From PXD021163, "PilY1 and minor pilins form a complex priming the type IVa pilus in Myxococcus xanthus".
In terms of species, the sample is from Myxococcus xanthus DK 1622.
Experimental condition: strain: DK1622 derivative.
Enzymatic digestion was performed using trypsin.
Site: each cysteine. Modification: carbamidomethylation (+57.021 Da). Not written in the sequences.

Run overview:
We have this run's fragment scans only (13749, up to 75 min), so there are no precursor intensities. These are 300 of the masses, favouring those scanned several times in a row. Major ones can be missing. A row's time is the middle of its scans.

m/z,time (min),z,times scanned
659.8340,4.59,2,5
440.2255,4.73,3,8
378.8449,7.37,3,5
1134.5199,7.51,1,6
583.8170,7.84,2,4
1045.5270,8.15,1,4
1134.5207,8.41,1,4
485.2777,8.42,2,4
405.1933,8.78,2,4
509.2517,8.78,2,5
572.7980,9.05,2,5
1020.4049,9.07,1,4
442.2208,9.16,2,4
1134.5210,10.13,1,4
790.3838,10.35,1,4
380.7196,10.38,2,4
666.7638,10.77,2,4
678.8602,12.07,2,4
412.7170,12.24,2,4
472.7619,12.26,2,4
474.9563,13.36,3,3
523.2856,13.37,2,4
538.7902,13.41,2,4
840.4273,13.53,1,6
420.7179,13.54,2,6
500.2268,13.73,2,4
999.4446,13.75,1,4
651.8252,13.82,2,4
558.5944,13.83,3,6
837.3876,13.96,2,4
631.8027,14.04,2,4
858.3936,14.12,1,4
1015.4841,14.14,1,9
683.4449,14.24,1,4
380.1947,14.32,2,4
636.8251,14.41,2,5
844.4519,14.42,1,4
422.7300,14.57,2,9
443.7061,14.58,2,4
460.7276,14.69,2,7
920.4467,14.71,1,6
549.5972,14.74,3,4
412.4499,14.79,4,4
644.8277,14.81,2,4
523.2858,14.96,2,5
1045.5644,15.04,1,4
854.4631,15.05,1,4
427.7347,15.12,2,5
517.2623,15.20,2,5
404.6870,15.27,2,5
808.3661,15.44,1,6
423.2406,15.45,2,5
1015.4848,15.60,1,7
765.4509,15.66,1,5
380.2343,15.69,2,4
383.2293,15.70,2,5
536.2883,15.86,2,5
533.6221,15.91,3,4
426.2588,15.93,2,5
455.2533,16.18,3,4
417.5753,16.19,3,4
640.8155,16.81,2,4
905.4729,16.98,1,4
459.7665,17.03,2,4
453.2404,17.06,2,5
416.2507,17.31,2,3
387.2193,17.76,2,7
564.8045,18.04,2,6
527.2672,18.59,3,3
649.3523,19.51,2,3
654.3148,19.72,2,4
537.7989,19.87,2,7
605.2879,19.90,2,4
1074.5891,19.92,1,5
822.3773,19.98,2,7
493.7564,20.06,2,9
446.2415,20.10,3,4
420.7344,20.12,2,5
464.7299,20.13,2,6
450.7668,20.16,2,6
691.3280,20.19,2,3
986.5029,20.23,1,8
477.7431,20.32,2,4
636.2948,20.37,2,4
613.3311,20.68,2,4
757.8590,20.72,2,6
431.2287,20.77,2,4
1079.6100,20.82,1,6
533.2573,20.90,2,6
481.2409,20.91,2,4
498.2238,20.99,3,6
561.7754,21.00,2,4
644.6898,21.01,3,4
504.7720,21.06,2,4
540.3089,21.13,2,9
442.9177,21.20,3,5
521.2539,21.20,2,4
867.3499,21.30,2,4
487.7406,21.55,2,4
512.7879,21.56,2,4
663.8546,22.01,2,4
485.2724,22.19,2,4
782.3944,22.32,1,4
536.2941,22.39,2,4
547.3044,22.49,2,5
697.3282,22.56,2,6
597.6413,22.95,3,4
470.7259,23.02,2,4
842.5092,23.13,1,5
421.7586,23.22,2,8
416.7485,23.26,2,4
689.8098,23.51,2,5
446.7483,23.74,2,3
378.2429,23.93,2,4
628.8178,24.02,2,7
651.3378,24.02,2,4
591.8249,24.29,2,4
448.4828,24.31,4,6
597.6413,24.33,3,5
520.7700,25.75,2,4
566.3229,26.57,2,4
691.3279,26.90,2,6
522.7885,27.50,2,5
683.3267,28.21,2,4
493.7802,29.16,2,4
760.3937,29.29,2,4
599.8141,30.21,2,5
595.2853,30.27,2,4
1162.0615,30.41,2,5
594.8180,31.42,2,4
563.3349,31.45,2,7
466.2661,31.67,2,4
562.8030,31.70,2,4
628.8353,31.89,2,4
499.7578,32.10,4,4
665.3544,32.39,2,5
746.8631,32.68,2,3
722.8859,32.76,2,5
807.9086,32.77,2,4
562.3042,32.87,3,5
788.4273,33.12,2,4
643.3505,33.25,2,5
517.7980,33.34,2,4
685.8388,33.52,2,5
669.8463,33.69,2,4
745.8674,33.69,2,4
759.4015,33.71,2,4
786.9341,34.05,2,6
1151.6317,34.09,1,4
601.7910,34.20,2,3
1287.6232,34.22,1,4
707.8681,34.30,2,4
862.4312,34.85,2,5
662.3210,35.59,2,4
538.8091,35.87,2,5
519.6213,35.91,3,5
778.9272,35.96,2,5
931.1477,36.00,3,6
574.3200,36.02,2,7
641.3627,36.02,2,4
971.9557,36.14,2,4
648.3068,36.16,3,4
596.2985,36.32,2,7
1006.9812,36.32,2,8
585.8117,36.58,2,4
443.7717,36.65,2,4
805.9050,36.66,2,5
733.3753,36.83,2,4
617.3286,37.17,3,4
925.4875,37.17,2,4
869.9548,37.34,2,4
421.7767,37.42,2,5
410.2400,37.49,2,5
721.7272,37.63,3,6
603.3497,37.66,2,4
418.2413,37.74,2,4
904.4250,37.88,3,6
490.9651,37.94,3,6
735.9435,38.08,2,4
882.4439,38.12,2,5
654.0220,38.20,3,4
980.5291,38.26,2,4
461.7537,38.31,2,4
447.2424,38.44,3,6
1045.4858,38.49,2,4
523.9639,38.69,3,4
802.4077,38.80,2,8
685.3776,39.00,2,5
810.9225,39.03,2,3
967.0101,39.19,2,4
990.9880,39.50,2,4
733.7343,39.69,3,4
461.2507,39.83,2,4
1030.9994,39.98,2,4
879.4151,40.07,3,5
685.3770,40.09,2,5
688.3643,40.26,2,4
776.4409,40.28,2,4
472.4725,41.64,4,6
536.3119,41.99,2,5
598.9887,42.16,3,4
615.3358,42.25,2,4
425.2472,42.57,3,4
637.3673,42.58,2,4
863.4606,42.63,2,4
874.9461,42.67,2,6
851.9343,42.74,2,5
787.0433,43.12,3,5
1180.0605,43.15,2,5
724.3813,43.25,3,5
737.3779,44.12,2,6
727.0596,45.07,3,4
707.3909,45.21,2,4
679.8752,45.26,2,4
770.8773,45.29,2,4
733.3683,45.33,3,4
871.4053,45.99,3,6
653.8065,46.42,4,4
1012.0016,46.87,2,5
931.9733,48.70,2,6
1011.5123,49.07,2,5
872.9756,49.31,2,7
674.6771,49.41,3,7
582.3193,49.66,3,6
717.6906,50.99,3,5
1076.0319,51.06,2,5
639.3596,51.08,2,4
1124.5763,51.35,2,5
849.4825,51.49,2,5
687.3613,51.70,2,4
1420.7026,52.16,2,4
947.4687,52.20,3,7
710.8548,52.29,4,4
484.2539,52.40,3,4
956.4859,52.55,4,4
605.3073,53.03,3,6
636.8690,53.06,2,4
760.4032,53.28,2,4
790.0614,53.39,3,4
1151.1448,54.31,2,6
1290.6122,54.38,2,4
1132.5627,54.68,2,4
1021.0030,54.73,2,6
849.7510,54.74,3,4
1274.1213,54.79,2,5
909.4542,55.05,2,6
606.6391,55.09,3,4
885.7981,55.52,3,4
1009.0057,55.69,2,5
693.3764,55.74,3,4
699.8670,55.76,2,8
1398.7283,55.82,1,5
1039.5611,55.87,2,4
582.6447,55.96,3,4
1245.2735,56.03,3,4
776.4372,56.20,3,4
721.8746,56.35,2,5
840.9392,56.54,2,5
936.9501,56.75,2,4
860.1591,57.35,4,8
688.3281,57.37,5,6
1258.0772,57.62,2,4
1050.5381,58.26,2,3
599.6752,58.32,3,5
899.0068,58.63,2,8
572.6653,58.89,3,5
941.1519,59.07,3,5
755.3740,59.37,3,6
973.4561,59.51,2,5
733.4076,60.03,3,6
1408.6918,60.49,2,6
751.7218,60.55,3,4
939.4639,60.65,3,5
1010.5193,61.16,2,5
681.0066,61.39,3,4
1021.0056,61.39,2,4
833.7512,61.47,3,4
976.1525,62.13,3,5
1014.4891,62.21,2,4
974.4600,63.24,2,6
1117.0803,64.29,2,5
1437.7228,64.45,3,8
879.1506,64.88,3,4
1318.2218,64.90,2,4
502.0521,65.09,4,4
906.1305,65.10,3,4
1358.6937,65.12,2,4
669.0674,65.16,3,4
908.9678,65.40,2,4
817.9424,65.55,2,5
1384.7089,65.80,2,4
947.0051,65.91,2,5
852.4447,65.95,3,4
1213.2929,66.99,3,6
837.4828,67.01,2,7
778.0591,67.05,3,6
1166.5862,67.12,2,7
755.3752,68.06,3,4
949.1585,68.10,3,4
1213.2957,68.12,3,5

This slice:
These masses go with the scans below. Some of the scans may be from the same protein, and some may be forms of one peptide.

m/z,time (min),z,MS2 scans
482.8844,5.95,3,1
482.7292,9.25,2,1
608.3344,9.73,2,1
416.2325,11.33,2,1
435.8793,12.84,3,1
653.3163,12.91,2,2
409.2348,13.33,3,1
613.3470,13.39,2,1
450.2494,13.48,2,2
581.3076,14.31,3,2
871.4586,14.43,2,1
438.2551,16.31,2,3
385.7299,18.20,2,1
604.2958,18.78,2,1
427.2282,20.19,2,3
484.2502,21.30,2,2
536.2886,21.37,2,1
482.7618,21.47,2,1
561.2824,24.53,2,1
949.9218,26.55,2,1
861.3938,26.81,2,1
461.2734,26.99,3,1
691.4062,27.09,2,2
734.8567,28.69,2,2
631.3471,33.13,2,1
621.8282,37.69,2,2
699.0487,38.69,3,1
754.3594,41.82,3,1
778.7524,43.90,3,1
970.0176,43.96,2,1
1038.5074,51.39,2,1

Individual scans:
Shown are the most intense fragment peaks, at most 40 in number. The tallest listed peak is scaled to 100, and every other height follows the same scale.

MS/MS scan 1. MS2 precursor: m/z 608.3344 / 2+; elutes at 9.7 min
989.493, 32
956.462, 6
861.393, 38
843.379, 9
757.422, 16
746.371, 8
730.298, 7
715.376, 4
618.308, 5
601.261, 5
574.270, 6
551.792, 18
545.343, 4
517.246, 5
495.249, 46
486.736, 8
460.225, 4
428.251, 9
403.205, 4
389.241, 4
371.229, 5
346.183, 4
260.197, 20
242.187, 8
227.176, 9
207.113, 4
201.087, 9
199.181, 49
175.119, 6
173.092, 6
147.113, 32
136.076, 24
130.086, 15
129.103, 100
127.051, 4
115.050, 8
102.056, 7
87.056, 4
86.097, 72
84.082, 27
Identified fragments:
y(1) 147.113
y(2) 260.197
y(3) 389.241
y(5) 618.308
y(6) 746.371
y(7) 861.393
y(8) 989.493
y(8)++ 495.249
y(9)++ 551.792
b(2) 227.176
b(8) 956.462
y(1)-H2O 129.103
y(1)-NH3 130.086
y(2)-H2O 242.187
y(3)-H2O 371.229
y(7)-H2O 843.379
y(8)-NH3++ 486.736
a(2) 199.181
imm. K-NH3 84.082
imm. L/I 86.097
imm. N 87.056
imm. E 102.056
Interpretation: LLKDQNDEIK (prob. 99%)
From: DNA-directed RNA polymerase subunit beta (rpoB, Q1D7U3)

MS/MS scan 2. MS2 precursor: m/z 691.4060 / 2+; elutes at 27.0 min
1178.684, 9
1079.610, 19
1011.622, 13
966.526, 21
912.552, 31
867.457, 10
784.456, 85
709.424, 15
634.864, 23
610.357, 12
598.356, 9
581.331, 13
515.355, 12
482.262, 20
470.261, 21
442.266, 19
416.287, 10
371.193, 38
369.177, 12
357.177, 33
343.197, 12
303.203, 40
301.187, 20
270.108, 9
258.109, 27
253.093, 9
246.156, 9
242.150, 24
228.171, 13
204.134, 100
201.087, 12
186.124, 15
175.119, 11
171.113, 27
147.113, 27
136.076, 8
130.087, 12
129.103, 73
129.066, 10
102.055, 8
Identified fragments:
y(1) 147.113
y(2) 204.134
y(3) 303.203
y(4) 416.287
y(5) 515.355
y(8) 784.456
y(9) 912.552
y(10) 1011.622
y(13)++ 634.864
b(2) 171.113
b(3) 242.150
b(4) 371.193
b(5) 470.261
b(6) 598.356
b(9) 867.457
b(10) 966.526
b(11) 1079.610
b(12) 1178.684
y(1)-H2O 129.103
y(1)-NH3 130.087
y(2)-H2O 186.124
b(6)-NH3 581.331
a(4) 343.197
a(5) 442.266
GA internal 129.066
AE internal 201.087
VK internal 228.171
GAE internal 258.109
PGD internal 270.108
GAEV internal 357.177
PGDV internal 369.177
PGDVL internal 482.262
imm. E 102.055
Interpretation: IGAEVKPGDVLVGK (prob. 99%)
From: DNA-directed RNA polymerase subunit beta (rpoB, Q1D7U3)

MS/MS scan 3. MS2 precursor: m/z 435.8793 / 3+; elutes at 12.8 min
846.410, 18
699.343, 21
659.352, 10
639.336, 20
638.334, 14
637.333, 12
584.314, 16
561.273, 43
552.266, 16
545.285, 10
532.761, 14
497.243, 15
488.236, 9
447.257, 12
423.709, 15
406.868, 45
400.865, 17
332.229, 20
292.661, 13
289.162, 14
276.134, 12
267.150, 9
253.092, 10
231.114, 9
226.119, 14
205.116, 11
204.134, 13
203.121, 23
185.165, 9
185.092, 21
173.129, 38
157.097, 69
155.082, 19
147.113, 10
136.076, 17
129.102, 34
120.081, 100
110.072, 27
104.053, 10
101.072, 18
Identified fragments:
y(1) 147.113
y(2) 204.134
y(3) 332.229
y(4) 447.257
y(5) 584.314
y(5)++ 292.661
y(6) 699.343
y(7) 846.410
y(7)++ 423.709
y(8)++ 497.243
y(9)++ 532.761
y(10)++ 561.273
y(11)+++ 406.868
b(2) 185.092
y(1)-H2O 129.102
y(8)-H2O++ 488.236
y(10)-H2O++ 552.266
a(2) 157.097
PG internal 155.082
PGA internal 226.119
DH internal 253.092
GAF internal 276.134
imm. H 110.072
imm. F 120.081
Interpretation: SPGAFFDHDKGK (prob. 99%)
From: DNA-directed RNA polymerase subunit beta (rpoB, Q1D7U3)

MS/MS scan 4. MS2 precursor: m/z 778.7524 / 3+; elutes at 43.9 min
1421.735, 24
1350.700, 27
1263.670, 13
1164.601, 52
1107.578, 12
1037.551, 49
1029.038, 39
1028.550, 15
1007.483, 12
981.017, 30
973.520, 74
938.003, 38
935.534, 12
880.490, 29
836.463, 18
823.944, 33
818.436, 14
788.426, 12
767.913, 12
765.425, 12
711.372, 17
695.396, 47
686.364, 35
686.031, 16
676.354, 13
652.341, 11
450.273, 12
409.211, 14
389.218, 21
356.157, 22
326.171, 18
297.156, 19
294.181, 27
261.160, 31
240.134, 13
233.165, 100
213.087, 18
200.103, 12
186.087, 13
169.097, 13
Identified fragments:
y(2) 294.181
y(4) 450.273
y(12)++ 695.396
y(14)++ 788.426
y(15)++ 823.944
y(16)++ 880.490
y(17)++ 938.003
y(18)++ 973.520
y(19)++ 1037.551
b(2) 261.160
b(3) 389.218
y(19)-H2O++ 1028.550
y(19)-NH3++ 1029.038
a(2) 233.165
QA internal 200.103
Interpretation: FLQADIAADKREDLGLQGVFK (prob. 90%)
From: DNA-directed RNA polymerase subunit beta (rpoB, Q1D7U3)
Looks chimeric with: AGGTSPDLTLASVGGDVALYKGER (3+), giving b(3) 186.087, y(5) 652.341, y(6) 765.425, y(7) 836.463, y(8) 935.534, y(10) 1107.578, y(11) 1164.601, y(12) 1263.670, y(13) 1350.700, y(14) 1421.735

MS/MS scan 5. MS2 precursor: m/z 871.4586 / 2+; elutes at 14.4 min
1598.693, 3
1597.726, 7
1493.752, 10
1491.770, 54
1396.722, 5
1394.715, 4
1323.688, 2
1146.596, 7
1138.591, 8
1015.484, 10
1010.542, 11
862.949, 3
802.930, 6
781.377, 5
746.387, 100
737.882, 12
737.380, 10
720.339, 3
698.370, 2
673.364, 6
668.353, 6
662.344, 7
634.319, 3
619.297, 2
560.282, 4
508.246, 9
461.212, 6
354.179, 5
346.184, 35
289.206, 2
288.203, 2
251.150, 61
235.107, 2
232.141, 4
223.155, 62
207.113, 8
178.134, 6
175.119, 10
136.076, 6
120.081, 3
Identified fragments:
y(1) 175.119
y(3) 346.184
y(4) 461.212
y(5) 560.282
y(6) 673.364
y(9) 1010.542
y(11) 1138.591
y(13) 1323.688
y(13)++ 662.344
y(14) 1394.715
y(15) 1491.770
y(15)++ 746.387
y(16)++ 802.930
b(2) 251.150
b(14) 1396.722
y(15)-H2O++ 737.380
a(2) 223.155
precursor-NH3++ 862.949
PAGQ internal 354.179
y(15)-H2O++ 13C 737.882
Interpretation: HLPAGQGAHTVLVDGNR (prob. 99%)
From: Lipoprotein (MXAN_5293, Q1D1M8)

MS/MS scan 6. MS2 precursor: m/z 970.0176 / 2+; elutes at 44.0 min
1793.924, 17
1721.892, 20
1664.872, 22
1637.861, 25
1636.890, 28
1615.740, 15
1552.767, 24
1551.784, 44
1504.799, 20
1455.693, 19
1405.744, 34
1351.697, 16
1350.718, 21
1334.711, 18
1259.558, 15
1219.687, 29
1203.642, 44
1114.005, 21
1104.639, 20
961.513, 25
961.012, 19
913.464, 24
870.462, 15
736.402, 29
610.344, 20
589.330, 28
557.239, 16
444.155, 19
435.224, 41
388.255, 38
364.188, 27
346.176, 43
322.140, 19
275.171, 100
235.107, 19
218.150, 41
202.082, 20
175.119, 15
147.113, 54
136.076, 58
Identified fragments:
y(1) 147.113
y(2) 218.150
y(3) 275.171
y(4) 388.255
y(6) 589.330
y(7) 736.402
y(10) 1104.639
y(11) 1219.687
y(11)++ 610.344
y(12) 1334.711
y(13) 1405.744
y(14) 1504.799
y(17)++ 913.464
b(3) 364.188
b(4) 435.224
b(11) 1203.642
b(12) 1350.718
b(14) 1551.784
b(15) 1664.872
b(16) 1721.892
b(3)-H2O 346.176
precursor-H2O++ 961.012
precursor-NH3++ 961.513
SN internal 202.082
YA internal 235.107
SYA internal 322.140
imm. Y 136.076
Interpretation: LSYAVADDRLVFSNIGAK (prob. 99%)
From: Cyclic nucleotide-binding domain protein (MXAN_6249, Q1CYZ5)

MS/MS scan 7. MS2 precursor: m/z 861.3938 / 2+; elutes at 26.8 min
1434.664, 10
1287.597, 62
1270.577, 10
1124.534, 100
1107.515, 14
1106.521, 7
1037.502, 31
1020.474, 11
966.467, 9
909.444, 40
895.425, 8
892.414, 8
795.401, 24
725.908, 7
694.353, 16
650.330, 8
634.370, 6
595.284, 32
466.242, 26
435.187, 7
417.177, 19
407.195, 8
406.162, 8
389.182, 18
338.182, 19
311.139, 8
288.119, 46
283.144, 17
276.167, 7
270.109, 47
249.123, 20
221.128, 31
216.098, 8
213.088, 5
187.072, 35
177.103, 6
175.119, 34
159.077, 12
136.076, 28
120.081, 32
Identified fragments:
y(1) 175.119
y(2) 338.182
y(3) 466.242
y(4) 595.284
y(5) 694.353
y(6) 795.401
y(7) 909.444
y(8) 1037.502
y(9) 1124.534
y(10) 1287.597
y(11) 1434.664
b(2) 187.072
b(3) 288.119
b(4) 435.187
y(7)-NH3 892.414
y(8)-NH3 1020.474
y(9)-H2O 1106.521
y(9)-NH3 1107.515
y(10)-NH3 1270.577
b(3)-H2O 270.109
b(4)-H2O 417.177
a(2) 159.077
a(4) 407.195
SQ internal 216.098
TF-CO internal 221.128
TF internal 249.123
FY-CO internal 283.144
FY internal 311.139
imm. F 120.081
imm. Y 136.076
Interpretation: GETFYSQNTVEQYR (prob. 99%)
From: Dolichyl-phosphate-mannose-protein mannosyltransferase family protein (MXAN_5585, Q1D0U9)

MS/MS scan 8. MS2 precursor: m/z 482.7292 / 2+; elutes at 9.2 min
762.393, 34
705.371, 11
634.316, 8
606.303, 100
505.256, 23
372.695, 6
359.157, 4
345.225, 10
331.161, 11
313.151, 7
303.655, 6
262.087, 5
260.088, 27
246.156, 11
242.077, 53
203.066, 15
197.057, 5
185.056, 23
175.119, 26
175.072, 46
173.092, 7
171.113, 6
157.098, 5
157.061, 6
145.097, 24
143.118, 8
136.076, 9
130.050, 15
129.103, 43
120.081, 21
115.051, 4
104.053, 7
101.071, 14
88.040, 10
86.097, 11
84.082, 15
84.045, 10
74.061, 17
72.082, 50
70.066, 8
Identified fragments:
y(1) 175.119
y(2) 246.156
y(3) 345.225
y(4) 505.256
y(5) 606.303
y(5)++ 303.655
y(6) 705.371
y(7) 762.393
b(2) 203.066
b(3) 260.088
b(4) 359.157
y(7)-H2O++ 372.695
b(2)-H2O 185.056
b(3)-H2O 242.077
a(1) 88.040
a(2) 175.072
a(4) 331.161
GV-CO internal 129.103
VA-CO internal 143.118
GV internal 157.098
VA internal 171.113
TC internal 262.087
imm. V 72.082
imm. T 74.061
Interpretation: DSGVTCVAR (prob. 99%)
From: DNA-directed RNA polymerase subunit beta (rpoB, Q1D7U3)

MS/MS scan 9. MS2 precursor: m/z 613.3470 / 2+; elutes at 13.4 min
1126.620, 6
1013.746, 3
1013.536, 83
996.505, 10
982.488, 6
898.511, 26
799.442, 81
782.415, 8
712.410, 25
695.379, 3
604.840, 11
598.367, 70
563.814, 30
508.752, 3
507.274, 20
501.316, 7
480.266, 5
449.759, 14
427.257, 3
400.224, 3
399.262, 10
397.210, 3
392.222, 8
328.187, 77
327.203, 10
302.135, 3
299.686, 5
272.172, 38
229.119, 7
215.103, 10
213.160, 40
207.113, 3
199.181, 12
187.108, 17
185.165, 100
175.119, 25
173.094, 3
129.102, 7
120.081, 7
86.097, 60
Identified fragments:
y(1) 175.119
y(2) 272.172
y(4) 501.316
y(5) 598.367
y(5)++ 299.686
y(6) 712.410
y(7) 799.442
y(7)++ 400.224
y(8) 898.511
y(8)++ 449.759
y(9) 1013.536
y(9)++ 507.274
y(10) 1126.620
y(10)++ 563.814
b(2) 213.160
b(3) 328.187
b(4) 427.257
y(6)-NH3 695.379
y(7)-NH3 782.415
y(9)-NH3 996.505
a(2) 185.165
a(4) 399.262
precursor-NH3++ 604.840
VS internal 187.108
DV internal 215.103
LD internal 229.119
DVS internal 302.135
PTK internal 327.203
imm. L/I 86.097
Interpretation: VLDVSNPTKPR (prob. 99%)
From: Lipoprotein (MXAN_5293, Q1D1M8)

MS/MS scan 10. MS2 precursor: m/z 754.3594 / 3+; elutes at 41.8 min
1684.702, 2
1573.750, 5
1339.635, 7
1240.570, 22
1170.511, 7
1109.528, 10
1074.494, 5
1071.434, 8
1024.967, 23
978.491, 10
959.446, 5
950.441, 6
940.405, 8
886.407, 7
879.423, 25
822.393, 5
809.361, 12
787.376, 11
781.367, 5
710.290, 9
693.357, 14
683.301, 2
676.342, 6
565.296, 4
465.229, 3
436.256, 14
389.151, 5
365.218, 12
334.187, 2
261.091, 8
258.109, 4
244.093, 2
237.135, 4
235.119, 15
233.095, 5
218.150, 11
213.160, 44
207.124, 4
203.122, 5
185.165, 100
Identified fragments:
y(2) 218.150
y(3) 365.218
y(4) 436.256
y(5) 565.296
y(7) 693.357
y(8) 822.393
y(9) 879.423
y(10) 978.491
y(11) 1109.528
y(12) 1240.570
y(13) 1339.635
y(15) 1573.750
y(15)++ 787.376
y(18)++ 959.446
y(19)++ 1024.967
y(20)++ 1074.494
b(2) 213.160
y(17)-NH3++ 886.407
y(18)-H2O++ 950.441
a(2) 185.165
PH-CO internal 207.124
ME-CO internal 233.095
PH internal 235.119
HV internal 237.135
GEG internal 244.093
EQ internal 258.109
ME internal 261.091
PHV internal 334.187
MEQ internal 389.151
PHVM internal 465.229
Interpretation: LVMEQSPHVMMVGEGAEAFAK (prob. 90%)
From: Isoaspartyl peptidase (MXAN_1160, Q1DD53)

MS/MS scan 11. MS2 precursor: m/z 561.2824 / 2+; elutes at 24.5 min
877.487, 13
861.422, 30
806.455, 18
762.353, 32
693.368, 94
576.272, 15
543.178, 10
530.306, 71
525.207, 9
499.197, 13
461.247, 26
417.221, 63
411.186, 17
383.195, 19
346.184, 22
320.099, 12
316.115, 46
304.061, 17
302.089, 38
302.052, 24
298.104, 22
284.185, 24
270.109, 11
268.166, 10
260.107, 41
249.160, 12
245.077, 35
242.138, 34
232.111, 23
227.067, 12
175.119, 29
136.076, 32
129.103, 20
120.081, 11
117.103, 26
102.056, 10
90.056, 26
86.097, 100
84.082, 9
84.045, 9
Identified fragments:
y(1) 175.119
y(3) 346.184
y(4) 417.221
y(5) 530.306
y(6) 693.368
y(7) 806.455
y(8) 877.487
b(2) 245.077
b(3) 316.115
b(2)-H2O 227.067
b(3)-H2O 298.104
b(4)-H2O 411.186
a(1) 102.056
imm. E-H2O 84.045
imm. L/I 86.097
imm. Y 136.076
Interpretation: EDALYIAGNR (prob. 99%)
From: Lipoprotein (MXAN_5293, Q1D1M8)

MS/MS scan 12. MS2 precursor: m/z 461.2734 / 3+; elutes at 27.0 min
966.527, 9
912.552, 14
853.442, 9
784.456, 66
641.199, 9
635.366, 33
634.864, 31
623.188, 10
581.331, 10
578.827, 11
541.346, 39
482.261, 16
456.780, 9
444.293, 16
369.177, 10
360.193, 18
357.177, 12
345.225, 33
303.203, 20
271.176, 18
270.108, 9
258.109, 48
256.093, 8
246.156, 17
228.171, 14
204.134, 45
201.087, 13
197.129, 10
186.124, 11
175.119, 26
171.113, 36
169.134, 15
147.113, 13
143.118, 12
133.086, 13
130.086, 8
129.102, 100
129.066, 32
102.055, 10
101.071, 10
Same neutral mass as scan 2, in a different charge state and at about the same time. The peaks in common include scan 2's b(2), b(10), y(1), y(2), y(3), y(8), y(9) and y(13)++.
Identified fragments:
y(1) 147.113
y(2) 204.134
y(3) 303.203
y(8) 784.456
y(9) 912.552
y(9)++ 456.780
y(13)++ 634.864
b(2) 171.113
b(10) 966.527
y(1)-H2O 129.102
y(1)-NH3 130.086
y(2)-H2O 186.124
b(6)-NH3 581.331
a(2) 143.118
GAE internal 258.109
PGD internal 270.108
GAEV internal 357.177
PGDV internal 369.177
PGDVL internal 482.261
imm. E 102.055
y(13)++ 13C 635.366
Interpretation: IGAEVKPGDVLVGK (prob. 99%)
From: DNA-directed RNA polymerase subunit beta (rpoB, Q1D7U3)

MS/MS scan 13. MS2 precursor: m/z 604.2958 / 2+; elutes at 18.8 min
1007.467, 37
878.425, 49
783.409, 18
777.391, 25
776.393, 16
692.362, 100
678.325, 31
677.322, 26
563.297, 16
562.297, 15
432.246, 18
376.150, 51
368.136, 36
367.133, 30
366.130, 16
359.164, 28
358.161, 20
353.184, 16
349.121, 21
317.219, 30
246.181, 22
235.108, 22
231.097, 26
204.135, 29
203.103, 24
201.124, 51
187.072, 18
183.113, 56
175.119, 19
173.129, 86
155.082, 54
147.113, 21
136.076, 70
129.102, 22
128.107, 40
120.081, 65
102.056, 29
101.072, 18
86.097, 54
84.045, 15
Identified fragments:
y(1) 147.113
y(2) 204.135
y(3) 317.219
y(4) 432.246
y(6) 692.362
y(8) 878.425
y(9) 1007.467
b(2) 201.124
y(1)-H2O 129.102
b(2)-H2O 183.113
a(2) 173.129
EG internal 187.072
TE-CO internal 203.103
TE internal 231.097
PYD internal 376.150
imm. E-H2O 84.045
imm. L/I 86.097
imm. E 102.056
imm. Y 136.076
Interpretation: VTEGEPYDIGK (prob. 99%)
From: Outer membrane protein assembly factor BamA (MXAN_4728, Q1D383)

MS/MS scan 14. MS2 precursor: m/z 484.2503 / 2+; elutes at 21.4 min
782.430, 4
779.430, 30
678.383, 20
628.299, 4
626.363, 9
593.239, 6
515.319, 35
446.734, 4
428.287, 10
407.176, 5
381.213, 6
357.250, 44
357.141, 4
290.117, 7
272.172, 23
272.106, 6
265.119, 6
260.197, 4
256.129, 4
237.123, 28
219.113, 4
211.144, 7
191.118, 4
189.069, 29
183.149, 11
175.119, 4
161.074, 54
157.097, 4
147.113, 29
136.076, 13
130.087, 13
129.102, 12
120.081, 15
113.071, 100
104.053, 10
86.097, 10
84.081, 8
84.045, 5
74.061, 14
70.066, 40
Identified fragments:
y(1) 147.113
y(2) 260.197
y(3) 357.250
y(4) 428.287
y(5) 515.319
y(6) 678.383
y(7) 779.430
b(2) 189.069
b(3) 290.117
y(1)-H2O 129.102
y(1)-NH3 130.087
y(7)-H2O++ 381.213
y(8)-H2O++ 446.734
b(3)-H2O 272.106
b(6)-H2O 593.239
a(2) 161.074
PI-CO internal 183.149
PI internal 211.144
TY-CO internal 237.123
SAP internal 256.129
TY internal 265.119
imm. P 70.066
imm. T 74.061
imm. K-NH3 84.081
imm. L/I 86.097
imm. M 104.053
imm. Y 136.076
Interpretation: GMTYSAPIK (prob. 99%)
From: DNA-directed RNA polymerase subunit beta (rpoB, Q1D7U3)

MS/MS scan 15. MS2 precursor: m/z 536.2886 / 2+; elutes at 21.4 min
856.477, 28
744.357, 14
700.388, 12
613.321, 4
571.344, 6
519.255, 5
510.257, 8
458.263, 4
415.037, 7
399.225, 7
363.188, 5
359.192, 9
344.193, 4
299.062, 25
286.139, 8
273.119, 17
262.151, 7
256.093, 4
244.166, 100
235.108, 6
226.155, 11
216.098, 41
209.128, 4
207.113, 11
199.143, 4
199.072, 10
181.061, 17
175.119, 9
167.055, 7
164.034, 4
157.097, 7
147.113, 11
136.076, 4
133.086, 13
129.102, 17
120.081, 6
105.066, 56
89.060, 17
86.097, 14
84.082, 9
Identified fragments:
y(1) 147.113
y(2) 244.166
y(3) 359.192
y(4) 458.263
y(5) 571.344
y(6) 700.388
y(8) 856.477
b(2) 216.098
b(3) 273.119
y(1)-H2O 129.102
y(2)-H2O 226.155
b(2)-NH3 199.072
b(3)-NH3 256.093
GV internal 157.097
GVE internal 286.139
GVEL internal 399.225
imm. K-NH3 84.082
imm. L/I 86.097
Interpretation: SQGVELVDPK (prob. 99%)
From: Isoaspartyl peptidase (MXAN_1160, Q1DD53)

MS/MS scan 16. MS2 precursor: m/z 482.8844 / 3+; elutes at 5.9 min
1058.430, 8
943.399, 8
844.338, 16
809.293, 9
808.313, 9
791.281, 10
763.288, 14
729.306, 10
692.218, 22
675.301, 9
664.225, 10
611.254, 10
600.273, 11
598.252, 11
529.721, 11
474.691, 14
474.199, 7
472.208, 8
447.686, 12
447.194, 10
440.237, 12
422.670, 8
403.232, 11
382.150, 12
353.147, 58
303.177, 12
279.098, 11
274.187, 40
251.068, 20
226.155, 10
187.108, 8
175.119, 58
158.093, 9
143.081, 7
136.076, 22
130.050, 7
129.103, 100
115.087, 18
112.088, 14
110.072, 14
Identified fragments:
y(1) 175.119
y(2) 303.177
y(3) 440.237
y(4) 600.273
y(5) 729.306
y(6) 844.338
y(6)++ 422.670
y(7) 943.399
y(7)++ 472.208
y(8) 1058.430
y(8)++ 529.721
y(9)++ 611.254
y(10)++ 675.301
b(2) 226.155
y(1)-NH3 158.093
imm. H 110.072
imm. R-NH3 112.088
imm. Y 136.076
Interpretation: PKYDVDECHQR (prob. 99%)
From: DNA-directed RNA polymerase subunit beta (rpoB, Q1D7U3)

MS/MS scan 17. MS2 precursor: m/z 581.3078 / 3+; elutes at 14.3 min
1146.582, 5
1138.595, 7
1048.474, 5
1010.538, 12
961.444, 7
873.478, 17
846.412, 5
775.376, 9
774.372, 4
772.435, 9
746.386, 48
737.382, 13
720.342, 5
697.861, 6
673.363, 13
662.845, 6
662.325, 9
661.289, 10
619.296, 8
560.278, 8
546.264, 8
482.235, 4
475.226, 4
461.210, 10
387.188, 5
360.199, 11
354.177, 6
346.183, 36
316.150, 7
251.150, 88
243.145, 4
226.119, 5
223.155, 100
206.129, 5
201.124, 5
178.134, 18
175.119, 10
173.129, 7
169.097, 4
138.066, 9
The same neutral mass as scan 5, in a different charge state and at about the same time. The peaks in common include scan 5's y(1), y(3), y(4), y(5), y(6), y(9), y(11) and y(15)++.
Identified fragments:
y(1) 175.119
y(3) 346.183
y(4) 461.210
y(5) 560.278
y(6) 673.363
y(7) 772.435
y(8) 873.478
y(9) 1010.538
y(11) 1138.595
y(14)++ 697.861
y(15)++ 746.386
b(2) 251.150
y(15)-H2O++ 737.382
a(2) 223.155
PA internal 169.097
PAG internal 226.119
PAGQ internal 354.177
PAGQGA internal 482.235
Interpretation: HLPAGQGAHTVLVDGNR (prob. 99%)
From: Lipoprotein (MXAN_5293, Q1D1M8)
Looks chimeric with: LSDALDADGQR (2+), giving b(2) 201.124, b(3) 316.150, y(3) 360.199, b(4) 387.188, y(4) 475.226, y(5) 546.264, y(6) 661.289, y(7) 774.372

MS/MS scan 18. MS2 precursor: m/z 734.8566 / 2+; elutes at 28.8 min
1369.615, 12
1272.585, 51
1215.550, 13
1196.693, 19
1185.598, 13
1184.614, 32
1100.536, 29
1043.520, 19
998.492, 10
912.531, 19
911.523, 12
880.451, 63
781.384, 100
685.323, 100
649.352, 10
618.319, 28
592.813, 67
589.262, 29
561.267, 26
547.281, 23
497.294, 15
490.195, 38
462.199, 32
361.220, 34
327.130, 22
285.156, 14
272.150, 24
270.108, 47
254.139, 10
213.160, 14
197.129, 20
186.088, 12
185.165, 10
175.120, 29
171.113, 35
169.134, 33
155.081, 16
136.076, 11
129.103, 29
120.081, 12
Identified fragments:
y(1) 175.120
y(3) 361.220
y(5) 547.281
y(6) 618.319
y(7) 781.384
y(8) 880.451
y(9) 1043.520
y(10) 1100.536
y(12) 1272.585
y(13)++ 685.323
b(2) 197.129
b(6) 589.262
a(2) 169.134
a(6) 561.267
PG internal 155.081
PGD internal 270.108
PGDG internal 327.130
PGDGY internal 490.195
imm. Y 136.076
Interpretation: VPGDGYVYAADSVR (prob. 99%)
From: Lipoprotein (MXAN_5293, Q1D1M8)

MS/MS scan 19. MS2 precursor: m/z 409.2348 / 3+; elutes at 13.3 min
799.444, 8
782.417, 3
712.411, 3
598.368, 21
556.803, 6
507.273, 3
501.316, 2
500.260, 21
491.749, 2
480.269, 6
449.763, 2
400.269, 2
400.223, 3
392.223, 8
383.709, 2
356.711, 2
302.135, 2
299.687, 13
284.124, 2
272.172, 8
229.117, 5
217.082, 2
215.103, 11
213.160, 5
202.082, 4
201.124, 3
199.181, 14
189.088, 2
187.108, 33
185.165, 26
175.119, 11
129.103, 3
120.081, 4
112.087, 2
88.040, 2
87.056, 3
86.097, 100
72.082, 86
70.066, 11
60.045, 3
Same neutral mass as scan 9, at another charge and at about the same time. Recurring here: scan 9's y(4), y(5), y(5)++, y(6), y(7), y(7)++, y(8)++ and y(9)++.
Identified fragments:
y(1) 175.119
y(2) 272.172
y(3) 400.269
y(4) 501.316
y(5) 598.368
y(5)++ 299.687
y(6) 712.411
y(6)++ 356.711
y(7) 799.444
y(7)++ 400.223
y(8)++ 449.763
y(9)++ 507.273
b(2) 213.160
y(7)-NH3 782.417
a(2) 185.165
VS internal 187.108
LD-CO internal 201.124
SN internal 202.082
DV internal 215.103
LD internal 229.117
DVS-H2O internal 284.124
DVS internal 302.135
imm. S 60.045
imm. P 70.066
imm. V 72.082
imm. L/I 86.097
imm. N 87.056
imm. D 88.040
imm. R-NH3 112.087
Interpretation: VLDVSNPTKPR (prob. 99%)
From: Lipoprotein (MXAN_5293, Q1D1M8)

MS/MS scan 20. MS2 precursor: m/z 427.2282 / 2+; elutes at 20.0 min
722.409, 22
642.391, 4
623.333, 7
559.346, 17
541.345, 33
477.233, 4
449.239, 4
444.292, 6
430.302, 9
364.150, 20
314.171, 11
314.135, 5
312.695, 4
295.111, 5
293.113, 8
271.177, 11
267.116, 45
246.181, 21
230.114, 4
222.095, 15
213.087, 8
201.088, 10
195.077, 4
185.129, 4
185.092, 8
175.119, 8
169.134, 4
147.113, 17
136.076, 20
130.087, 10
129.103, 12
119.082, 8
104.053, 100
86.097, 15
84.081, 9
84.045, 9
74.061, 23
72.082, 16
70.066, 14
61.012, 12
Identified fragments:
y(1) 147.113
y(2) 246.181
y(4) 430.302
y(5) 559.346
y(6) 722.409
b(2) 295.111
y(1)-H2O 129.103
y(1)-NH3 130.087
a(2) 267.116
AI internal 185.129
EA internal 201.088
YE internal 293.113
EAI internal 314.171
YEA internal 364.150
YEAI internal 477.233
imm. V 72.082
imm. E-H2O 84.045
imm. K-NH3 84.081
imm. L/I 86.097
imm. M 104.053
imm. Y 136.076
Interpretation: MYEAIVK (prob. 99%)
From: DNA-directed RNA polymerase subunit beta (rpoB, Q1D7U3)

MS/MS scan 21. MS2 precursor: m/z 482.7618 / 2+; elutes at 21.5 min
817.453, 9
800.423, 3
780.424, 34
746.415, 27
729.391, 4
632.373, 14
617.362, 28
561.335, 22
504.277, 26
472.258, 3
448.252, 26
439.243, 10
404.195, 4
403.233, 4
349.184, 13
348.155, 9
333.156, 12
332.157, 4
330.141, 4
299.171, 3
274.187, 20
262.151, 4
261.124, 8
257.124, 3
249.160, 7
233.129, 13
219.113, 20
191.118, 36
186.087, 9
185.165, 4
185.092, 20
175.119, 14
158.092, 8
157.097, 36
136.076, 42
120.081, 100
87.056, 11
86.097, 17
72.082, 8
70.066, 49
Identified fragments:
y(1) 175.119
y(2) 262.151
y(3) 349.184
y(4) 448.252
y(5) 561.335
y(6) 632.373
y(7) 746.415
y(8) 817.453
b(2) 219.113
b(3) 333.156
b(4) 404.195
y(1)-NH3 158.092
y(3)-NH3 332.157
y(7)-NH3 729.391
y(8)-NH3 800.423
a(2) 191.118
AN internal 186.087
ANA internal 257.124
NAL internal 299.171
imm. V 72.082
imm. L/I 86.097
imm. N 87.056
imm. F 120.081
Interpretation: FANALVSSR (prob. 90%)
From: DNA-directed RNA polymerase subunit beta (rpoB, Q1D7U3)

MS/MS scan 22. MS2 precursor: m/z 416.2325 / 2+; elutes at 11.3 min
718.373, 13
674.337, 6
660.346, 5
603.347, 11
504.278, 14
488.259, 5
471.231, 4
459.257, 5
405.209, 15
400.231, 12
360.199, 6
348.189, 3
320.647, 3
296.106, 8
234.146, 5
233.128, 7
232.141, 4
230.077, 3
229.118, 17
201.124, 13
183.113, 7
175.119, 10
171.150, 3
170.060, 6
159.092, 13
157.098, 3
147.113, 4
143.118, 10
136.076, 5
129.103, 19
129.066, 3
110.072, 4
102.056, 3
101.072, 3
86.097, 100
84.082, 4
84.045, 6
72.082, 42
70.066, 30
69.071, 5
Identified fragments:
y(1) 147.113
y(2) 234.146
y(3) 348.189
y(4) 405.209
y(5) 504.278
y(6) 603.347
y(7) 718.373
b(2) 229.118
y(1)-H2O 129.103
a(2) 201.124
VG internal 157.098
imm. V 72.082
imm. K-NH3 84.082
imm. L/I 86.097
Interpretation: IDVVGNSK (prob. 99%)
From: Outer membrane protein assembly factor BamA (MXAN_4728, Q1D383)

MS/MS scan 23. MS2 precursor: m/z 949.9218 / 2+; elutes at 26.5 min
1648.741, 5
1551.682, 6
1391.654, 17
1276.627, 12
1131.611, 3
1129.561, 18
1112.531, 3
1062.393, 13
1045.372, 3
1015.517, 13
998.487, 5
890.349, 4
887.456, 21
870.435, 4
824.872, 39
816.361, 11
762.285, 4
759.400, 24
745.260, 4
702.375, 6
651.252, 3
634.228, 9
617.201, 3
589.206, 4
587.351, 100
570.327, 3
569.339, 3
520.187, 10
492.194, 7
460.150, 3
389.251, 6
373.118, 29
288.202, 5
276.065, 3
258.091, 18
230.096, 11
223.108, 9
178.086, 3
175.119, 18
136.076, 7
Identified fragments:
y(1) 175.119
y(2) 288.202
y(3) 389.251
y(5) 587.351
y(6) 702.375
y(7) 759.400
y(8) 887.456
y(9) 1015.517
y(10) 1129.561
y(11) 1276.627
y(12) 1391.654
y(13) 1551.682
y(14) 1648.741
y(14)++ 824.872
y(5)-H2O 569.339
y(5)-NH3 570.327
y(8)-NH3 870.435
y(9)-NH3 998.487
y(10)-NH3 1112.531
y(14)-NH3++ 816.361
a(2) 223.108
PC-CO internal 230.096
PC internal 258.091
CD internal 276.065
PCD internal 373.118
SPCD internal 460.150
PCDF internal 520.187
PCDFN internal 634.228
PCDFNQ internal 762.285
imm. Y 136.076
Interpretation: YSPCDFNQQGDPTTIR (prob. 99%)
From: Lipoprotein (MXAN_5293, Q1D1M8)

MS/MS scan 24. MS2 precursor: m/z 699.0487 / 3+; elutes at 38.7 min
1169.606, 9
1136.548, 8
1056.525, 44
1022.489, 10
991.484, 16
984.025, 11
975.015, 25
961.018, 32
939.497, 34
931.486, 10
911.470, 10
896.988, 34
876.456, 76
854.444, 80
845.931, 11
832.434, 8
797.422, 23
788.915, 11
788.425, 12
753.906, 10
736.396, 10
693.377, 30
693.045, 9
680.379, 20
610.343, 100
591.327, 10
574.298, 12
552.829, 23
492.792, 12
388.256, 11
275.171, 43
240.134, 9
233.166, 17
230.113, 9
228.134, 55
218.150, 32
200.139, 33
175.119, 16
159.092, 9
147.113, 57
Against scan 6, this peptide measures about 156.10 Da heavier. Recurring here: scan 6's y(1), y(2), y(3), y(4), y(7) and y(11)++. Shifted by that mass: scan 6's b(4) to 591.327 (b(5) here).
Identified fragments:
y(1) 147.113
y(2) 218.150
y(3) 275.171
y(4) 388.256
y(7) 736.396
y(10)++ 552.829
y(11)++ 610.343
y(15)++ 788.425
b(5) 591.327
b(8) 876.456
b(9) 991.484
b(10)++ 574.298
b(12)++ 680.379
b(13)++ 753.906
b(14)++ 797.422
b(15)++ 854.444
b(17)++ 939.497
b(18)++ 975.015
y(2)-H2O 200.139
y(18)-H2O++ 961.018
b(14)-NH3++ 788.915
b(15)-NH3++ 845.931
precursor-H2O+++ 693.045
precursor-NH3+++ 693.377
NI internal 228.134
Interpretation: RLSYAVADDRLVFSNIGAK (prob. 99%)
From: Cyclic nucleotide-binding domain protein (MXAN_6249, Q1CYZ5)

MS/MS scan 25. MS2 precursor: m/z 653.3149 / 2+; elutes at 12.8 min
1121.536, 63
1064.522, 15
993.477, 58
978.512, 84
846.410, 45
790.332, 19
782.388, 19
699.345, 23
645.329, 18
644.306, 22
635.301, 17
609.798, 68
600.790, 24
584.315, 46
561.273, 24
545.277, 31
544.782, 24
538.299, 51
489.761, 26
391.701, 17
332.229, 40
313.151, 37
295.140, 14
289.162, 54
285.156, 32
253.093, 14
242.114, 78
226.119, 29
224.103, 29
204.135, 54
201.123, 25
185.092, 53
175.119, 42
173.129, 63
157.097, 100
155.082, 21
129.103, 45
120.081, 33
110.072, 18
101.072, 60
The same neutral mass as scan 3, at another charge and at about the same time. Recurring here: that scan's b(2), y(2), y(3), y(5), y(6), y(7) and y(10)++.
Identified fragments:
y(2) 204.135
y(3) 332.229
y(5) 584.315
y(6) 699.345
y(7) 846.410
y(8) 993.477
y(9) 1064.522
y(10) 1121.536
y(10)++ 561.273
y(11)++ 609.798
b(2) 185.092
b(3) 242.114
b(4) 313.151
y(1)-H2O 129.103
y(11)-H2O++ 600.790
b(3)-H2O 224.103
b(4)-H2O 295.140
a(2) 157.097
a(4) 285.156
precursor-H2O++ 644.306
PG internal 155.082
PGA internal 226.119
DH internal 253.093
imm. H 110.072
imm. F 120.081
Interpretation: SPGAFFDHDKGK (prob. 99%)
From: DNA-directed RNA polymerase subunit beta (rpoB, Q1D7U3)

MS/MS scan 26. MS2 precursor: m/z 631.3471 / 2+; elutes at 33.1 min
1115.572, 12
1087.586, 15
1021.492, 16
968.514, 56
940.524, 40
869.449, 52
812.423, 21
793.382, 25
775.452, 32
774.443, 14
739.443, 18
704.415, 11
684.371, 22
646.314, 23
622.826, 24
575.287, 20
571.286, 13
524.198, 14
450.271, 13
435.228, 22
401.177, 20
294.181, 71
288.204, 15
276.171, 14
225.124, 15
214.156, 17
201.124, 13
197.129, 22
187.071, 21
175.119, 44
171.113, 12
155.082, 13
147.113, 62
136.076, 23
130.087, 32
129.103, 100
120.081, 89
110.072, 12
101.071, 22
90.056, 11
Identified fragments:
y(1) 147.113
y(2) 294.181
y(4) 450.271
b(3) 401.177
b(5) 571.286
b(6) 684.371
b(7) 812.423
b(8) 869.449
b(8)++ 435.228
b(9) 968.514
b(10) 1115.572
y(1)-H2O 129.103
y(1)-NH3 130.087
y(2)-H2O 276.171
y(10)-H2O 1087.586
a(9) 940.524
precursor-NH3++ 622.826
LG internal 171.113
imm. Q 101.071
imm. F 120.081
Interpretation: REDLGLQGVFK (prob. 99%)
From: DNA-directed RNA polymerase subunit beta (rpoB, Q1D7U3)

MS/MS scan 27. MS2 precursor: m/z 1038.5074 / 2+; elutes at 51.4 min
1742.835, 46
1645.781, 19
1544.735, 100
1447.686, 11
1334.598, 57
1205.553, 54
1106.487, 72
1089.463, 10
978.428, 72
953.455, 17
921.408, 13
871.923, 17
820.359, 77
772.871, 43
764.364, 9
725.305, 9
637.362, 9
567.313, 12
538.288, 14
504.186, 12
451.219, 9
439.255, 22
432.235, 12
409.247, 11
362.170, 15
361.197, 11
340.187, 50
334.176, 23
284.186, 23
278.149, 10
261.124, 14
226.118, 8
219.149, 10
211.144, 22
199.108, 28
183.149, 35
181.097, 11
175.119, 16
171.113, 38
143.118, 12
Identified fragments:
y(1) 175.119
y(2) 361.197
y(3) 432.235
y(6) 820.359
y(7) 921.408
y(8) 978.428
y(9) 1106.487
y(10) 1205.553
y(11) 1334.598
y(12) 1447.686
y(13) 1544.735
y(13)++ 772.871
y(14) 1645.781
y(15) 1742.835
y(15)++ 871.923
y(16)++ 953.455
b(2) 171.113
b(3) 334.176
y(9)-NH3 1089.463
y(13)-NH3++ 764.364
a(2) 143.118
PT-H2O internal 181.097
PI-CO internal 183.149
PT internal 199.108
PI internal 211.144
YP internal 261.124
PIE internal 340.187
YPT internal 362.170
PTPI internal 409.247
PIEV internal 439.255
PTPIE internal 538.288
PIEVQ internal 567.313
Interpretation: GIYPTPIEVQGTPCMAWR (prob. 99%)
From: Cyclic nucleotide-binding domain protein (MXAN_6249, Q1CYZ5)

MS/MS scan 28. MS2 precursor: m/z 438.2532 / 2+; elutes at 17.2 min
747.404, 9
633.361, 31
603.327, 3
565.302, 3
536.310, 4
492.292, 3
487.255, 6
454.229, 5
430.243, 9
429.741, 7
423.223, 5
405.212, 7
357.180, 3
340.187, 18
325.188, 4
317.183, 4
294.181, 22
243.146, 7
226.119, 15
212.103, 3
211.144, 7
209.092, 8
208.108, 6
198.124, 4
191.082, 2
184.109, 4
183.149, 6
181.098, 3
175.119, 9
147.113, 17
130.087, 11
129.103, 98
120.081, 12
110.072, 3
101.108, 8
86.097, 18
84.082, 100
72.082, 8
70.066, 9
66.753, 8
Identified fragments:
y(1) 147.113
y(2) 294.181
y(3) 423.223
y(4) 536.310
y(5) 633.361
y(5)++ 317.183
y(6) 747.404
b(2) 243.146
y(1)-H2O 129.103
y(1)-NH3 130.087
y(3)-H2O 405.212
b(2)-NH3 226.119
b(5)-NH3 565.302
a(1) 101.108
precursor-NH3++ 429.741
NPL internal 325.188
PLE internal 340.187
NPLE internal 454.229
PLEF internal 487.255
imm. P 70.066
imm. K-NH3 84.082
imm. L/I 86.097
imm. F 120.081
Interpretation: KNPLEFK (prob. 99%)
From: DNA-directed RNA polymerase subunit beta (rpoB, Q1D7U3)

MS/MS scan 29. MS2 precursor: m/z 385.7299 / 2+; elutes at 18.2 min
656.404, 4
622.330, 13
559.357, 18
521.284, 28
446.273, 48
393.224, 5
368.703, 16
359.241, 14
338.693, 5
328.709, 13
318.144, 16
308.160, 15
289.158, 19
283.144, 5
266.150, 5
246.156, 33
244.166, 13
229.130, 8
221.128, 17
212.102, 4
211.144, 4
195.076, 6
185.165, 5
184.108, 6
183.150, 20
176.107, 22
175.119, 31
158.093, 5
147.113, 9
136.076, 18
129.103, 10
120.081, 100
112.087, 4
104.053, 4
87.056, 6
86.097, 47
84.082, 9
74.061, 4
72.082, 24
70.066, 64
Identified fragments:
y(1) 175.119
y(2) 246.156
y(3) 359.241
y(4) 446.273
y(5) 559.357
y(6) 656.404
y(6)++ 328.709
b(2) 212.102
y(1)-NH3 158.093
y(2)-NH3 229.130
b(2)-NH3 195.076
b(3)-NH3 308.160
a(1) 87.056
a(2) 184.108
PI-CO internal 183.150
PI internal 211.144
imm. P 70.066
imm. L/I 86.097
imm. R-NH3 112.087
Interpretation: NPISLAR (prob. 99%)
From: Isoaspartyl peptidase (MXAN_1160, Q1DD53)

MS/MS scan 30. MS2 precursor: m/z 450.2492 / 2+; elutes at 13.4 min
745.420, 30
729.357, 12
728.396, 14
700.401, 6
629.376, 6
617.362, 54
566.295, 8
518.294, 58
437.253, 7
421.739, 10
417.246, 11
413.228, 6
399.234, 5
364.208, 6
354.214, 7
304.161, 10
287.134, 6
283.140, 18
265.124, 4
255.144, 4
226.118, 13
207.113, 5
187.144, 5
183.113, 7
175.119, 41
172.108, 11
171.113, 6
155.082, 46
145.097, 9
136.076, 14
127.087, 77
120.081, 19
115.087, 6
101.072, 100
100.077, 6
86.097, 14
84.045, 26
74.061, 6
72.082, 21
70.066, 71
Identified fragments:
y(1) 175.119
y(2) 304.161
y(3) 417.246
y(4) 518.294
y(5) 617.362
y(6) 745.420
y(7)++ 421.739
b(2) 155.082
b(3) 283.140
y(2)-NH3 287.134
y(3)-H2O 399.234
y(6)-NH3 728.396
y(6)-H2O++ 364.208
y(7)-NH3++ 413.228
a(2) 127.087
a(3) 255.144
PQ internal 226.118
imm. P 70.066
imm. V 72.082
imm. T 74.061
imm. E-H2O 84.045
imm. L/I 86.097
imm. Q 101.072
Interpretation: GPQVTIER (prob. 99%)
From: Outer membrane protein assembly factor BamA (MXAN_4728, Q1D383)

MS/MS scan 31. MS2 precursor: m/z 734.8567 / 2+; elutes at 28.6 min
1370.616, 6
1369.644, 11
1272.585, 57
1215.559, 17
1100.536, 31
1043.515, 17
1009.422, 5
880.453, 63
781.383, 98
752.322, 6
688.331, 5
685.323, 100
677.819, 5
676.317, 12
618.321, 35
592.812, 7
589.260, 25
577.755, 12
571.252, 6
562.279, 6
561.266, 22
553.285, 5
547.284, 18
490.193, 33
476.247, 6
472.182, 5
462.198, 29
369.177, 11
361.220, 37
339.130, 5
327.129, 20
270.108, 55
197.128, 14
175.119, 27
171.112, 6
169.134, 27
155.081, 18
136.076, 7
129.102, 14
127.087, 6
Same precursor as scan 18 and at about the same time. Shared peaks include that scan's y(5), y(6), y(7), y(8), y(9), y(10), y(12) and y(13)++.
Identified fragments:
y(1) 175.119
y(3) 361.220
y(4) 476.247
y(5) 547.284
y(6) 618.321
y(7) 781.383
y(8) 880.453
y(9) 1043.515
y(10) 1100.536
y(11) 1215.559
y(12) 1272.585
y(13) 1369.644
y(13)++ 685.323
b(2) 197.128
b(4) 369.177
b(6) 589.260
b(7) 688.331
y(13)-H2O++ 676.317
b(6)-H2O 571.252
a(2) 169.134
a(6) 561.266
PG-CO internal 127.087
PG internal 155.081
PGD internal 270.108
PGDG internal 327.129
PGDGY internal 490.193
imm. Y 136.076
Interpretation: VPGDGYVYAADSVR (prob. 99%)
From: Lipoprotein (MXAN_5293, Q1D1M8)

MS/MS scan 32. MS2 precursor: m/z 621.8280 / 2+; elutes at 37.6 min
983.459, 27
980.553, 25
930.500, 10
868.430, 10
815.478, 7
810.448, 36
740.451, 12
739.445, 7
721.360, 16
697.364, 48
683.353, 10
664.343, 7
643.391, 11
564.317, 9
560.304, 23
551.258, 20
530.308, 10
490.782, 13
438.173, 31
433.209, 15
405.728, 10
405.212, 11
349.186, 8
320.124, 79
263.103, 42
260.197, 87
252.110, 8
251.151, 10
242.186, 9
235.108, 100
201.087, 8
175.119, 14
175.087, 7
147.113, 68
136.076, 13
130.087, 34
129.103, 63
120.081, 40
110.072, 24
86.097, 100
Identified fragments:
y(1) 147.113
y(2) 260.197
y(5) 560.304
y(6) 697.364
y(6)++ 349.186
y(7) 810.448
y(7)++ 405.728
y(9) 980.553
y(9)++ 490.782
y(10)++ 564.317
b(2) 263.103
b(3) 320.124
b(4) 433.209
b(6) 683.353
b(8) 868.430
b(9) 983.459
y(1)-H2O 129.103
y(1)-NH3 130.087
y(2)-H2O 242.186
a(2) 235.108
a(4) 405.212
LH internal 251.151
HN internal 252.110
HNAD internal 438.173
imm. L/I 86.097
imm. H 110.072
imm. F 120.081
Interpretation: DFGLLHNADLK (prob. 99%)
From: Cyclic nucleotide-binding domain protein (MXAN_6249, Q1CYZ5)

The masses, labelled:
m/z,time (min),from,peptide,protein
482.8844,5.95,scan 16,PKYDVDECHQR,rpoB
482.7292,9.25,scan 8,DSGVTCVAR,rpoB
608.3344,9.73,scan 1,LLKDQNDEIK,rpoB
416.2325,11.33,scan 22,IDVVGNSK,Outer membrane protein assembly factor BamA (Q1D383)
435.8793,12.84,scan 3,SPGAFFDHDKGK,rpoB
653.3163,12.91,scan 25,SPGAFFDHDKGK,rpoB
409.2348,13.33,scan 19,VLDVSNPTKPR,Lipoprotein (Q1D1M8)
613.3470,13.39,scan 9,VLDVSNPTKPR,Lipoprotein (Q1D1M8)
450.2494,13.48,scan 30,GPQVTIER,Outer membrane protein assembly factor BamA (Q1D383)
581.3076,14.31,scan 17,HLPAGQGAHTVLVDGNR,Lipoprotein (Q1D1M8)
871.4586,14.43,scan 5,HLPAGQGAHTVLVDGNR,Lipoprotein (Q1D1M8)
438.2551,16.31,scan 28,KNPLEFK,rpoB
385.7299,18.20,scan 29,NPISLAR,Isoaspartyl peptidase (Q1DD53)
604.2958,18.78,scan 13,VTEGEPYDIGK,Outer membrane protein assembly factor BamA (Q1D383)
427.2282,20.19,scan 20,MYEAIVK,rpoB
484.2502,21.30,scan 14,GMTYSAPIK,rpoB
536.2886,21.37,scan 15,SQGVELVDPK,Isoaspartyl peptidase (Q1DD53)
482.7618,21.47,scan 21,FANALVSSR,rpoB
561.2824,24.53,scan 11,EDALYIAGNR,Lipoprotein (Q1D1M8)
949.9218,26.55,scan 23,YSPCDFNQQGDPTTIR,Lipoprotein (Q1D1M8)
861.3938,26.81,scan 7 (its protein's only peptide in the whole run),GETFYSQNTVEQYR,Dolichyl-phosphate-mannose-protein mannosyltransferase family protein (Q1D0U9) (rests on one peptide)
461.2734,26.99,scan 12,IGAEVKPGDVLVGK,rpoB
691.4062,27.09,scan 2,IGAEVKPGDVLVGK,rpoB
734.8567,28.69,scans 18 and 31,VPGDGYVYAADSVR,Lipoprotein (Q1D1M8)
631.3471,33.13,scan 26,REDLGLQGVFK,rpoB
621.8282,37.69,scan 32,DFGLLHNADLK,Cyclic nucleotide-binding domain protein (Q1CYZ5)
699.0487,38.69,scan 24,RLSYAVADDRLVFSNIGAK,Cyclic nucleotide-binding domain protein (Q1CYZ5)
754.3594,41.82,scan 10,LVMEQSPHVMMVGEGAEAFAK,Isoaspartyl peptidase (Q1DD53)
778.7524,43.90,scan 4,FLQADIAADKREDLGLQGVFK,rpoB
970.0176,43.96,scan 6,LSYAVADDRLVFSNIGAK,Cyclic nucleotide-binding domain protein (Q1CYZ5)
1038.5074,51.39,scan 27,GIYPTPIEVQGTPCMAWR,Cyclic nucleotide-binding domain protein (Q1CYZ5)

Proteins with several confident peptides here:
- Scans 1, 2, 3, 4, 8, 12, 14, 16, 20, 21, 25, 26 and 28: 11 peptides of DNA-directed RNA polymerase subunit beta (rpoB, Q1D7U3). These scans cover residues 38-58, 82-101, 158-169, 228-234, 651-659, 733-741, 896-909, 979-988 and 1342-1348 of its 1408 residues.
- Scans 5, 9, 11, 17, 18, 19, 23 and 31: 5 peptides of Lipoprotein (MXAN_5293, Q1D1M8). These scans cover residues 77-92, 305-314, 333-349, 502-512 and 540-553 of its 561 residues.
- Scans 6, 24, 27 and 32: 4 peptides of Cyclic nucleotide-binding domain protein (MXAN_6249, Q1CYZ5). These scans cover residues 61-79, 303-313 and 359-376 of its 465 residues.
- Scans 10, 15 and 29: 3 peptides of Isoaspartyl peptidase (MXAN_1160, Q1DD53). These scans cover residues 130-167 of its 351 residues.
- Scans 13, 22 and 30: 3 peptides of Outer membrane protein assembly factor BamA (MXAN_4728, Q1D383). These scans cover residues 237-247 and 323-338 of its 746 residues.